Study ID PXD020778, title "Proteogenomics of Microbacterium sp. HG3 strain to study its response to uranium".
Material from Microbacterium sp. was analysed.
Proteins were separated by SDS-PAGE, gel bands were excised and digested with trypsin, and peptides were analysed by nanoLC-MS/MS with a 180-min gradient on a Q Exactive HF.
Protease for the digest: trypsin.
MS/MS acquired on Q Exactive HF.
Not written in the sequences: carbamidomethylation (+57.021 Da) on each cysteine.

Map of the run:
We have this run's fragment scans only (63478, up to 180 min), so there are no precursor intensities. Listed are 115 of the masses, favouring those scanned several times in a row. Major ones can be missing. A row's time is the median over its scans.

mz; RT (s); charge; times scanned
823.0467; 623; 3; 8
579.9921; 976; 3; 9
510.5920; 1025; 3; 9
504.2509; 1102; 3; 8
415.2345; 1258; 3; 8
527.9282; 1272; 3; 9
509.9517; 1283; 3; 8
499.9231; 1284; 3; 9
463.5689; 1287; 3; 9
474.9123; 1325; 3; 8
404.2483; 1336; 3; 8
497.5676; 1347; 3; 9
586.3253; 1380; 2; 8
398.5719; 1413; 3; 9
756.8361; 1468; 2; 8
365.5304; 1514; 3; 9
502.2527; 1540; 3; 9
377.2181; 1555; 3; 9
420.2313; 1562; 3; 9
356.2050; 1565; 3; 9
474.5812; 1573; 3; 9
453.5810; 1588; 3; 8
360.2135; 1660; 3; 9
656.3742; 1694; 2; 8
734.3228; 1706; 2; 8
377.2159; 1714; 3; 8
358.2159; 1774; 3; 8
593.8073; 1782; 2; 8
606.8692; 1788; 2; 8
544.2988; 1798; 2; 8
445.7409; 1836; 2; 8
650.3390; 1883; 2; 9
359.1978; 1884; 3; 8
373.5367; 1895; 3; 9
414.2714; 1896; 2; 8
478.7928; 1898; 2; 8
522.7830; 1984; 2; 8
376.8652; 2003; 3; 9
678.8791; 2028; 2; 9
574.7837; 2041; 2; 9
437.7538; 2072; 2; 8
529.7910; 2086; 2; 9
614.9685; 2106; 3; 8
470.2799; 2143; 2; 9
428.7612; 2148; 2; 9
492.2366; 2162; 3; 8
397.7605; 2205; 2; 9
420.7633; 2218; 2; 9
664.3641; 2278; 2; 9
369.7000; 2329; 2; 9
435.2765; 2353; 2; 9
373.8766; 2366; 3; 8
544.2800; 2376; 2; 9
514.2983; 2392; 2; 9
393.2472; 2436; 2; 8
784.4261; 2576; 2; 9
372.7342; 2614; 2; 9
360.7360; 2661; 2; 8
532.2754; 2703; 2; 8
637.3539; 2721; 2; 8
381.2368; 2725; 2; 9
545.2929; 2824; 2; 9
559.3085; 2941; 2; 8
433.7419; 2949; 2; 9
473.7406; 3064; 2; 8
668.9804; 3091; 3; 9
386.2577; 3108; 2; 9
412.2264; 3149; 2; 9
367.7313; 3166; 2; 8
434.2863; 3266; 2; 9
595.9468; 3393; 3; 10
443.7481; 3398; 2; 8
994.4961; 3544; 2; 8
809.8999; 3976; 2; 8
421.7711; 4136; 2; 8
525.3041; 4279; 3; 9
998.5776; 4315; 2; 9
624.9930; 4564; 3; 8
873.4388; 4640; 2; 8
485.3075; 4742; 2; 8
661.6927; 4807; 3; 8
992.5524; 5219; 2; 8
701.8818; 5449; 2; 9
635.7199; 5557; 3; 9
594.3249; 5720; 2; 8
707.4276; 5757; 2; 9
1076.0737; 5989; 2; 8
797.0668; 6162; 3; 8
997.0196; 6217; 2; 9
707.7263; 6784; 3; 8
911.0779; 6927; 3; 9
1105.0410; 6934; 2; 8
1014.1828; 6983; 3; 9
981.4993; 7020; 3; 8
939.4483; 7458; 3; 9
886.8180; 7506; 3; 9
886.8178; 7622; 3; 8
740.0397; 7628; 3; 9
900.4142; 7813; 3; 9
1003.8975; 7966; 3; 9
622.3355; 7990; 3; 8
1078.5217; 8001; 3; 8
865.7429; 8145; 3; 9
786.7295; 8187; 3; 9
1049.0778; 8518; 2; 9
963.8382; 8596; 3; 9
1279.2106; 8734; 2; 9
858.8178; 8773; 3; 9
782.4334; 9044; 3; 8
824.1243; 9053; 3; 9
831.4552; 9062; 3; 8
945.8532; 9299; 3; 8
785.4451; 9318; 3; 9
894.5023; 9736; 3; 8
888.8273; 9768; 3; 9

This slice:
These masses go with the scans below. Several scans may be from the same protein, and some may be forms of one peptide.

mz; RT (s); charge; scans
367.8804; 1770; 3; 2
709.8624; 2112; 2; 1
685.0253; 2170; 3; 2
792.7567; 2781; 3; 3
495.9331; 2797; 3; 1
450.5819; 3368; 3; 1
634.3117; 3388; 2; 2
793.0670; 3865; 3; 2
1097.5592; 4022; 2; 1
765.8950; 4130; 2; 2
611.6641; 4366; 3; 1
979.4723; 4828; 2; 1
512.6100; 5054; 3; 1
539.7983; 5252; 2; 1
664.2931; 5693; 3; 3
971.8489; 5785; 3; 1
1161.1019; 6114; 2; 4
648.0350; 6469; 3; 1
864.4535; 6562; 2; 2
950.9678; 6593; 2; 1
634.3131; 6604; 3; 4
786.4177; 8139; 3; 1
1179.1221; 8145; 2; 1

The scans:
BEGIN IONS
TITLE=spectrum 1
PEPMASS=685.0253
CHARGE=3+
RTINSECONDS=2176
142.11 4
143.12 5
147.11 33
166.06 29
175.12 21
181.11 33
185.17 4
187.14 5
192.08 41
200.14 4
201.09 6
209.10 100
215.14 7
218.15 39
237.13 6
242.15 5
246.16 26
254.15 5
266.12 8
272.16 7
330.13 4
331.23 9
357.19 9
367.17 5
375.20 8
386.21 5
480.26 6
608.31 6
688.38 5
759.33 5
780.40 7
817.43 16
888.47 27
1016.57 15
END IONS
Labelled peaks: 147.11: y1, 218.15: y2, 331.23: y3, 688.38: y6, 817.43: y7, 888.47: y8, 1016.57: y9, 209.10: b2, 266.12: b3, 367.17: b4, 480.26: b5, 608.31: b6, 780.40: b8, 200.14: y2-H2O, 181.11: a2, 187.14: internal TL-CO, 201.09: internal AE, 215.14: internal TL, 242.15: internal LQ, 254.15: internal GTL-H2O, 272.16: internal GTL, 330.13: internal AEE
Putative peptide: AHGTLQTAEQKAEEVEIAK - almost certain, 99%
Protein: ATP-dependent Clp protease ATP-binding subunit ClpX (clpX, A0ACD4B9Y7, Microbacterium maritypicum)

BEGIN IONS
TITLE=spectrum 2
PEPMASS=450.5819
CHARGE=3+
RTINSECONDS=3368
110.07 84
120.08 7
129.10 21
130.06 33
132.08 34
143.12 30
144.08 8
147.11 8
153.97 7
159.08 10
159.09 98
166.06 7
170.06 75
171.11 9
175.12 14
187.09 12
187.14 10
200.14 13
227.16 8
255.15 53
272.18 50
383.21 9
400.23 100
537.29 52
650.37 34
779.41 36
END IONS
Labelled peaks: 175.12: y1, 400.23: y4, 537.29: y5, 650.37: y6, 779.41: y7, 383.21: b3-H2O, 272.18: a2, 143.12: internal GI-CO, 159.08: internal TG, 171.11: internal GI, 110.07: imm(H), 159.09: imm(W)
Putative peptide: WLTGIEIHPGAR - highly likely, 90%

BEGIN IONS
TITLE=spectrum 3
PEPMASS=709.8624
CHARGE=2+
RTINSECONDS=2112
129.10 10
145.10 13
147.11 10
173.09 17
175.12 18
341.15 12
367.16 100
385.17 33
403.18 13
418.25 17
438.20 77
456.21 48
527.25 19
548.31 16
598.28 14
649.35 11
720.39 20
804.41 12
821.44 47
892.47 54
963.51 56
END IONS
Labelled peaks: 147.11: y1, 649.35: y7, 720.39: y8, 821.44: y9, 892.47: y10, 963.51: y11, 385.17: b4, 456.21: b5, 527.25: b6, 129.10: y1-H2O, 804.41: y9-NH3, 367.16: b4-H2O, 438.20: b5-H2O, 145.10: internal TA-CO, 173.09: internal TA
Putative peptide: (-17.03)-QTATAAATATSAAATK - almost certain, 99%

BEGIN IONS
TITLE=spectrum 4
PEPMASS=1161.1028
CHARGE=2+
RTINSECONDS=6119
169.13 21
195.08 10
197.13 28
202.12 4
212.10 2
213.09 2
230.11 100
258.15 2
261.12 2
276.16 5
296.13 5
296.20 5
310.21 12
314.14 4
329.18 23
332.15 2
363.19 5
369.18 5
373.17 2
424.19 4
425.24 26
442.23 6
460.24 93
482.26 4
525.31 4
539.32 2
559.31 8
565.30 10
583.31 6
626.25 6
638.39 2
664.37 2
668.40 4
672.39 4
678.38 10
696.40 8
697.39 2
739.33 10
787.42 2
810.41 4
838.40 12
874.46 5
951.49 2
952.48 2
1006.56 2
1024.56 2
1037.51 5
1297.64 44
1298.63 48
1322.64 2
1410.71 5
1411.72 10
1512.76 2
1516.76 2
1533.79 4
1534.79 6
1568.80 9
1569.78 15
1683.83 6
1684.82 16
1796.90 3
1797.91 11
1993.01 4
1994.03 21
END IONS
Labelled peaks: 276.16: y2, 363.19: y3, 460.24: y4, 559.31: y5, 672.39: y6, 787.42: y7, 874.46: y8, 1037.51: y9, 1297.64: y11, 1410.71: y12, 1568.80: y14, 1683.83: y15, 1796.90: y16, 1993.01: y18, 230.11: b2, 329.18: b3, 525.31: b5, 638.39: b6, 1024.56: b10, 1534.79: b14, 258.15: y2-H2O, 442.23: y4-H2O, 212.10: b2-H2O, 213.09: b2-NH3, 1006.56: b10-H2O, 1516.76: b14-H2O, 202.12: a2, 169.13: internal VP-CO, 197.13: internal VP, 261.12: internal PY, 296.13: internal PSE-H2O, 296.20: internal VPV, 310.21: internal PVL, 314.14: internal PSE, 424.19: internal PYY, 425.24: internal PVLD, 482.26: internal PVLDG, 583.31: internal PVLDGT, 626.25: internal PYYSD, 739.33: internal PYYSDL, 1298.63: y11 13C
Putative peptide: TQVPVLDGTLPYYSDLVPSEK - almost certain, 99%

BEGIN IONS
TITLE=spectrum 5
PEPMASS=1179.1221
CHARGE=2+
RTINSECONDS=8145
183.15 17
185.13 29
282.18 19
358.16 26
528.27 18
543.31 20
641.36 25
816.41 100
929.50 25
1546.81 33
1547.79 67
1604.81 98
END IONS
Labelled peaks: 816.41: y8, 929.50: y9, 1546.81: y14, 185.13: b2, 641.36: b6, 358.16: internal LED
Putative peptide: AILEDVLGPIMFEIPSAEDVAK - about even, 60%
Protein: ATP-dependent Clp protease ATP-binding subunit ClpX (clpX, A0ACD4B9Y7, Microbacterium maritypicum), if the peptide is right

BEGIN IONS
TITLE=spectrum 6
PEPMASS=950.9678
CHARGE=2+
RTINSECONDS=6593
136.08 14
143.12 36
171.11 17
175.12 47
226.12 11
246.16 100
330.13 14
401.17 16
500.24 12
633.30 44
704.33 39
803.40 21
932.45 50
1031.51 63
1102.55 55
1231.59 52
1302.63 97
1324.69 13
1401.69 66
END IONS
Labelled peaks: 175.12: y1, 246.16: y2, 633.30: y7, 704.33: y8, 803.40: y9, 932.45: y10, 1031.51: y11, 1102.55: y12, 1231.59: y13, 1302.63: y14, 1401.69: y15, 171.11: b2, 401.17: b4, 500.24: b5, 143.12: a2
Putative peptide: GIDDVVAEAVEVAGSGADAR - almost certain, 99%

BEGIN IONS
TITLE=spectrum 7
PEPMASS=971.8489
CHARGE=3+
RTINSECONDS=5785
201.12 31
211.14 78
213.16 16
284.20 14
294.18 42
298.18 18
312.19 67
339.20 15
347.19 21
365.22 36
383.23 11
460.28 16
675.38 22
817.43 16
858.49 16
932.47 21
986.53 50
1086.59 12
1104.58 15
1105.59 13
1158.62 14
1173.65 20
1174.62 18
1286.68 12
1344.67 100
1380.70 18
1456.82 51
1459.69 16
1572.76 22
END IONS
Labelled peaks: nothing assigned
Putative peptide: no peptide assigned

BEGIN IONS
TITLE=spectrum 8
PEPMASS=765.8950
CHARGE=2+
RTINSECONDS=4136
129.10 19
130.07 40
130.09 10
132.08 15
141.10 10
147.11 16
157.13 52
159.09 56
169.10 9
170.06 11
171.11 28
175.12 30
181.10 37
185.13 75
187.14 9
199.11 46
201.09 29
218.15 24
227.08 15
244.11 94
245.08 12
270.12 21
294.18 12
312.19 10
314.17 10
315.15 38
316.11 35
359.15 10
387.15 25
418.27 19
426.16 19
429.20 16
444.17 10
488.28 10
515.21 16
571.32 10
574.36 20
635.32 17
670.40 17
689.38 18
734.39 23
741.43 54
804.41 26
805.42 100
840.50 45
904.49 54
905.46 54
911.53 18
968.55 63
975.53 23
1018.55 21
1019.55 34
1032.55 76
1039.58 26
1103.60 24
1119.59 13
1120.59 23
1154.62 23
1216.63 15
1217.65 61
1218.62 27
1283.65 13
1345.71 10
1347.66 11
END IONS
Labelled peaks: nothing assigned
Putative peptide: unidentified
Seems to contain ions of: IAEDAGAVAVM(+15.99)ALER (2+, m/z 766.39): 175.12: y1, 185.13: b2, 314.17: b3, 429.20: b4, 488.28: y4, 734.39: y6, 805.42: y7, 904.49: y8, 975.53: y9, 1032.55: y10, 1218.62: y12, 1347.66: y13

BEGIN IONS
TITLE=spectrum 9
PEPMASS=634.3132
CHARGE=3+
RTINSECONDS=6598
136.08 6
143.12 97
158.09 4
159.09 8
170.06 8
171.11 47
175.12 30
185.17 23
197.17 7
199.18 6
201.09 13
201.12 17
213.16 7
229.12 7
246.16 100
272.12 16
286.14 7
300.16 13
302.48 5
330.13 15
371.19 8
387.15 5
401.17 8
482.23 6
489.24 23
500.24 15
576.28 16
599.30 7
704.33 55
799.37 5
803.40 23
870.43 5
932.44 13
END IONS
The same neutral mass as scan 6, at another charge and at about the same time. The peaks in common include that scan's b2, b4, b5, y1, y2, y8, y9 and y10.
Labelled peaks: 175.12: y1, 246.16: y2, 489.24: y5, 576.28: y6, 704.33: y8, 803.40: y9, 932.44: y10, 171.11: b2, 286.14: b3, 401.17: b4, 500.24: b5, 599.30: b6, 870.43: b9, 158.09: y1-NH3, 482.23: b5-H2O, 143.12: a2, 201.09: internal AE, 201.12: internal ID-CO, 229.12: internal ID, 272.12: internal AEA, 300.16: internal VAE, 330.13: internal DDV, 371.19: internal VAEA
Putative peptide: GIDDVVAEAVEVAGSGADAR - almost certain, 99%

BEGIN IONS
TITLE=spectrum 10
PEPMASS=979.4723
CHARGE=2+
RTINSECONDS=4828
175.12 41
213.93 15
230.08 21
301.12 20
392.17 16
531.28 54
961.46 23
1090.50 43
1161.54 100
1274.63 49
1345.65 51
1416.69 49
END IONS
Labelled peaks: 175.12: y1, 392.17: y3, 961.46: y10, 1090.50: y11, 1161.54: y12, 1274.63: y13, 1345.65: y14, 1416.69: y15, 230.08: b2, 301.12: b3
Putative peptide: NDAQLAAIAEGAEGAAIGCR - almost certain, 99%
Protein: ROK family protein (PWF71_16805, A0AAJ5VAZ8, Microbacterium maritypicum)

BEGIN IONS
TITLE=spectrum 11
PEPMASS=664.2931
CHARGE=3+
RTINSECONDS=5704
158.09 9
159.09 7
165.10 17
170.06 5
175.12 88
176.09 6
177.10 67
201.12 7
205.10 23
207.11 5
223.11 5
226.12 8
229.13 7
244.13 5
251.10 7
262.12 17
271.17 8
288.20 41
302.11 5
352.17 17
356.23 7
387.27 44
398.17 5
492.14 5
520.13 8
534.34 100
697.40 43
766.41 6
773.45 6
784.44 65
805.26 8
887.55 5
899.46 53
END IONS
Labelled peaks: nothing assigned
Putative peptide: unknown

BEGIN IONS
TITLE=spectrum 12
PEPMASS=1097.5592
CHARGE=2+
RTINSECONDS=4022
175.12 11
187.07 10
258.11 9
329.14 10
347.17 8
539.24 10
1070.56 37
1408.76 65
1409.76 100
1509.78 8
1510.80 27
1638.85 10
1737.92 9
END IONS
Labelled peaks: 175.12: y1, 347.17: y3, 1070.56: y12, 1408.76: y15, 1509.78: y16, 329.14: b4, 539.24: b6-H2O, 187.07: internal GE, 258.11: internal AGE, 1409.76: y15 13C
Putative peptide: EAAGEVQTPLQGPAAASLGVGDR - highly likely, 90%

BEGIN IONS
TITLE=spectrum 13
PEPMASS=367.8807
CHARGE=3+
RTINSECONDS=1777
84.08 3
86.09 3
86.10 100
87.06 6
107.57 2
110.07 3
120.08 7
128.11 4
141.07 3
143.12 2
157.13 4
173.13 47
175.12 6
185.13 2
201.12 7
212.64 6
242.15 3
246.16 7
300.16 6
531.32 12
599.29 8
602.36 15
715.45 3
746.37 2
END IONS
Labelled peaks: 531.32: y4, 602.36: y5, 715.45: y6, 201.12: b2, 173.13: a2, 157.13: internal IA-CO, 185.13: internal IA, 300.16: internal IAD, 84.08: imm(K-NH3), 86.10: imm(L/I)
Putative peptide: SIADLAVERK - highly likely, 90%
Protein: ATP-dependent Clp protease ATP-binding subunit ClpX (clpX, A0ACD4B9Y7, Microbacterium maritypicum)

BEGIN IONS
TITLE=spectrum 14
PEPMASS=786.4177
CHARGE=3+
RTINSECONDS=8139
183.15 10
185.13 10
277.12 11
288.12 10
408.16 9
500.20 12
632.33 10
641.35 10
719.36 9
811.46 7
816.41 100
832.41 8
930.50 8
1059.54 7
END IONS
Labelled peaks: 632.33: y6, 719.36: y7, 816.41: y8, 185.13: b2, 641.35: b6, 811.46: b8, 277.12: internal FE, 288.12: internal SAE, 408.16: internal MFE, 500.20: internal PSAED
Putative peptide: AILEDVLGPIMFEIPSAEDVAK - highly likely, 90%
Protein: ATP-dependent Clp protease ATP-binding subunit ClpX (clpX, A0ACD4B9Y7, Microbacterium maritypicum)

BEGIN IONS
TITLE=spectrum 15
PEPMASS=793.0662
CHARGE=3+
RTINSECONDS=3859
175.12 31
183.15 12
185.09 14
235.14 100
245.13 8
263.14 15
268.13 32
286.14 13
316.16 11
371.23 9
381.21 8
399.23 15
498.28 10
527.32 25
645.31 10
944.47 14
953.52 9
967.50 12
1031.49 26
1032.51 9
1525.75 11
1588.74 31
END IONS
Labelled peaks: 175.12: y1, 498.28: y4, 645.31: y5, 944.47: y8, 1031.49: y9, 1588.74: y14, 263.14: b2, 967.50: y9-CH4SO, 245.13: b2-H2O, 235.14: a2, 185.09: internal PS, 268.13: internal PST-H2O, 286.14: internal PST, 527.32: internal PSTLK
Putative peptide: VYPSTLKPISEMSGELM(+15.99)SHVR - highly likely, 90%

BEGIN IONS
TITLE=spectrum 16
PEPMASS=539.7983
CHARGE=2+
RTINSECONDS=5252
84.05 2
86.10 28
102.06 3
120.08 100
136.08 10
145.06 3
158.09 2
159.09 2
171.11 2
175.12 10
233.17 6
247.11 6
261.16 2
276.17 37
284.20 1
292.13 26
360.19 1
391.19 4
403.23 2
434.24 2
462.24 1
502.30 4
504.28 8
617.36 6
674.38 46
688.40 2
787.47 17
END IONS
Labelled peaks: 175.12: y1, 276.17: y2, 391.19: y3, 504.28: y4, 617.36: y5, 674.38: y6, 787.47: y7, 145.06: b2, 292.13: b3, 462.24: b5, 688.40: b7, 158.09: y1-NH3, 171.11: internal LG, 233.17: internal FL-CO, 261.16: internal FL, 284.20: internal LGL, 86.10: imm(L/I), 120.08: imm(F)
Putative peptide: SGFLGLLDTR - almost certain, 99%

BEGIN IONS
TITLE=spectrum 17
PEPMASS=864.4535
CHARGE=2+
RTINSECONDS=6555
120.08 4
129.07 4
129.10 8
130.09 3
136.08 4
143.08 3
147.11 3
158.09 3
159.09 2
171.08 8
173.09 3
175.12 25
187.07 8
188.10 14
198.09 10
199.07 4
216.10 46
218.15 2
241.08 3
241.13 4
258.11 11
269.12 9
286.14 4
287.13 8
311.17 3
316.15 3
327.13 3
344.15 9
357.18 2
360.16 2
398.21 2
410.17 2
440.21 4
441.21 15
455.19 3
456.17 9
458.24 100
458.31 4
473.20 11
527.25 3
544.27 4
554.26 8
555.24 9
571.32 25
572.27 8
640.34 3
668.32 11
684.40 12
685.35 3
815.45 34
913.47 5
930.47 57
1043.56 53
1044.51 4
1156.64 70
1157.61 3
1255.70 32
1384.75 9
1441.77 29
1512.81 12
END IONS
Labelled peaks: 175.12: y1, 458.24: y4, 571.32: y5, 684.40: y6, 815.45: y7, 930.47: y8, 1043.56: y9, 1156.64: y10, 1255.70: y11, 1384.75: y12, 1441.77: y13, 1512.81: y14, 216.10: b2, 287.13: b3, 473.20: b5, 572.27: b6, 685.35: b7, 913.47: b9, 1044.51: b10, 158.09: y1-NH3, 441.21: y4-NH3, 198.09: b2-H2O, 199.07: b2-NH3, 269.12: b3-H2O, 327.13: b4-NH3, 455.19: b5-H2O, 456.17: b5-NH3, 554.26: b6-H2O, 555.24: b6-NH3, 668.32: b7-NH3, 188.10: a2, 544.27: a6, 129.07: internal AG, 173.09: internal TA, 187.07: internal GE, 258.11: internal AGE, 286.14: internal GEV, 357.18: internal AGEV
Putative peptide: NTAGEVLIDMIIPGER - almost certain, 99%
Protein: GTPase Obg (obgE, A0AAJ5VDY9, Microbacterium maritypicum)

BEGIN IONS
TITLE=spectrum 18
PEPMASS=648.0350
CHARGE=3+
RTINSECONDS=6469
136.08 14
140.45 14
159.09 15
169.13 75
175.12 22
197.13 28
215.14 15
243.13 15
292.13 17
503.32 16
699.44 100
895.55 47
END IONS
Labelled peaks: 503.32: y5, 699.44: y7, 895.55: y9, 292.13: b3, 215.14: y4-NH3^2, 169.13: internal PV-CO, 197.13: internal PV, 243.13: internal LE
Putative peptide: SGFLGETLELPVPVGTVVK - about even, 60%
Protein: GTPase Obg (obgE, A0AAJ5VDY9, Microbacterium maritypicum), if the peptide is right

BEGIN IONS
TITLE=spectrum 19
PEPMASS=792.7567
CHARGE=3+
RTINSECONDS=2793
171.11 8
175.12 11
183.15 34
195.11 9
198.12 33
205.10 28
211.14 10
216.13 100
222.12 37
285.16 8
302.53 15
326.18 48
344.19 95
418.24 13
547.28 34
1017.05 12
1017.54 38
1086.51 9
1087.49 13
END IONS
Labelled peaks: 175.12: y1, 418.24: y4, 547.28: y5, 1086.51: y10, 216.13: b2, 344.19: b3, 198.12: b2-H2O, 326.18: b3-H2O, 171.11: internal LG, 183.15: internal PI-CO, 195.11: internal PP, 211.14: internal PI
Putative peptide: SKQPPIIAELGRPETPDETAAR - highly likely, 90%

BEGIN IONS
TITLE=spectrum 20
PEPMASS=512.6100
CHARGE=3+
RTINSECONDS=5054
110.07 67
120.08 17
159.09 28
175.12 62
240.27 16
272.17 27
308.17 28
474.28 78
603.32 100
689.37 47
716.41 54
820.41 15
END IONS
Labelled peaks: 175.12: y1, 474.28: y3, 603.32: y4, 716.41: y5, 308.17: b3, 689.37: b7, 820.41: b8, 110.07: imm(H), 159.09: imm(W)
Putative peptide: AVHPLNGMLEWLR - almost certain, 99%
Protein: Magnesium and cobalt transport protein CorA (NMQ05_00795, A0ACD4B5Y4, Microbacterium maritypicum)

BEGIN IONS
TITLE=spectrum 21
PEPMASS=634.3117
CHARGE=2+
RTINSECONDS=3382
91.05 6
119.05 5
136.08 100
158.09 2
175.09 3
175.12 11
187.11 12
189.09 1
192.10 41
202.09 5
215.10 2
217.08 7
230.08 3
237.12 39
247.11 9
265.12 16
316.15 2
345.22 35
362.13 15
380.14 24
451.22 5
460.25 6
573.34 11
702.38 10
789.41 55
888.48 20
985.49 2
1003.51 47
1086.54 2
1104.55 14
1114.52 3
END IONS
Labelled peaks: 175.12: y1, 345.22: y3, 460.25: y4, 573.34: y5, 702.38: y6, 789.41: y7, 888.48: y8, 1003.51: y9, 1104.55: y10, 265.12: b2, 380.14: b3, 158.09: y1-NH3, 985.49: y9-H2O, 1086.54: y10-H2O, 247.11: b2-H2O, 362.13: b3-H2O, 237.12: a2, 187.11: internal VS, 189.09: internal TD-CO, 215.10: internal DV, 217.08: internal TD, 316.15: internal TDV, 136.08: imm(Y)
Putative peptide: YTDVSELDGLR - almost certain, 99%

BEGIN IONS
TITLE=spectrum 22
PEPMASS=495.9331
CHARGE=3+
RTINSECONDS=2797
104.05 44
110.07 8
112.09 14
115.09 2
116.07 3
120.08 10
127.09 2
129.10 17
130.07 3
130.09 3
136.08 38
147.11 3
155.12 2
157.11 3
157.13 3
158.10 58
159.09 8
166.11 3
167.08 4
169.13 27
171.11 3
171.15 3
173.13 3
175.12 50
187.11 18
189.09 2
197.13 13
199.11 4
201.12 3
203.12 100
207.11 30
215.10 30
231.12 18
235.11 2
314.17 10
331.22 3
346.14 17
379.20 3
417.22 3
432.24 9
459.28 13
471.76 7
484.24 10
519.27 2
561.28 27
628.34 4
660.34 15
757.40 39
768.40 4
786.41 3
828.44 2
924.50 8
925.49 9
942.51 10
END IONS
Labelled peaks: 175.12: y1, 331.22: y2, 166.11: y2^2, 459.28: y4, 942.51: y9, 471.76: y9^2, 628.34: y12^2, 231.12: b2, 346.14: b3, 157.11: y1-H2O, 828.44: y8-NH3, 924.50: y9-H2O, 925.49: y9-NH3, 203.12: a2, 314.17: internal VDV, 484.24: internal PTGLD, 104.05: imm(M), 112.09: imm(R-NH3)
Putative peptide: MVDVVPTGLDGARR - highly likely, 90%
Protein: Mechanosensitive ion channel (F6W70_07940, A0AAD4A017, Microbacterium maritypicum)

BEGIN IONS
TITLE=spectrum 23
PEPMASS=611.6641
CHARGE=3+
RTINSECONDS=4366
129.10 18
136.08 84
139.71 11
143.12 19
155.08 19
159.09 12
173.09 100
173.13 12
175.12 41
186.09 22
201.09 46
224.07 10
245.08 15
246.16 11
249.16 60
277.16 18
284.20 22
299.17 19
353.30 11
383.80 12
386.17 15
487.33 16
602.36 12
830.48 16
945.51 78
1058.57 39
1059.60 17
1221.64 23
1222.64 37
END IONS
Labelled peaks: 175.12: y1, 246.16: y2, 487.33: y4, 602.36: y5, 830.48: y7, 945.51: y8, 1058.57: y9, 1221.64: y10, 201.09: b2, 386.17: b4, 173.09: a2, 186.09: internal QG, 245.08: internal DE, 249.16: internal IY-CO, 277.16: internal IY, 284.20: internal GII, 299.17: internal QGI, 136.08: imm(Y)
Putative peptide: AEQGIIYIDEVDKIAR - almost certain, 99%
Protein: ATP-dependent Clp protease ATP-binding subunit ClpX (clpX, A0ACD4B9Y7, Microbacterium maritypicum)

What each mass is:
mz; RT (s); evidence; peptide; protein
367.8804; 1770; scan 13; SIADLAVERK; clpX
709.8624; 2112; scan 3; (-17.03)-QTATAAATATSAAATK; -
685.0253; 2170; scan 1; AHGTLQTAEQKAEEVEIAK; clpX
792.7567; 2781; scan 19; SKQPPIIAELGRPETPDETAAR; -
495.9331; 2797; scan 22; MVDVVPTGLDGARR; Mechanosensitive ion channel (A0AAD4A017)
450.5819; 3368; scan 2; WLTGIEIHPGAR; -
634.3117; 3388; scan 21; YTDVSELDGLR; -
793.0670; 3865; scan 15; VYPSTLKPISEMSGELM(+15.99)SHVR; -
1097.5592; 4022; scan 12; EAAGEVQTPLQGPAAASLGVGDR; -
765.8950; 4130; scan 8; unknown; -
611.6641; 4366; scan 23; AEQGIIYIDEVDKIAR; clpX
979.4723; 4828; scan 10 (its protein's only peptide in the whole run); NDAQLAAIAEGAEGAAIGCR; ROK family protein (A0AAJ5VAZ8) (rests on one peptide)
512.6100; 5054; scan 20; AVHPLNGMLEWLR; Magnesium and cobalt transport protein CorA (A0ACD4B5Y4)
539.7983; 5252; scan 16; SGFLGLLDTR; -
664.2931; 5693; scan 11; unknown; -
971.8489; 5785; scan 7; unknown; -
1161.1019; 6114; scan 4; TQVPVLDGTLPYYSDLVPSEK; -
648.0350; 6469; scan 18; SGFLGETLELPVPVGTVVK (uncertain); obgE, if the peptide is right
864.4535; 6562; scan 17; NTAGEVLIDMIIPGER; obgE
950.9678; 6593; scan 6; GIDDVVAEAVEVAGSGADAR; -
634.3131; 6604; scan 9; GIDDVVAEAVEVAGSGADAR; -
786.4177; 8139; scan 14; AILEDVLGPIMFEIPSAEDVAK; clpX
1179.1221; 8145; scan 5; AILEDVLGPIMFEIPSAEDVAK (uncertain); clpX, if the peptide is right

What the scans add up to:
- Scans 1, 13, 14 and 23: 4 peptides of ATP-dependent Clp protease ATP-binding subunit ClpX (clpX, A0ACD4B9Y7, Microbacterium maritypicum). These scans cover residues 100-118, 182-197, 359-368 and 376-397 of its 422 residues. Scan 5 may belong here too.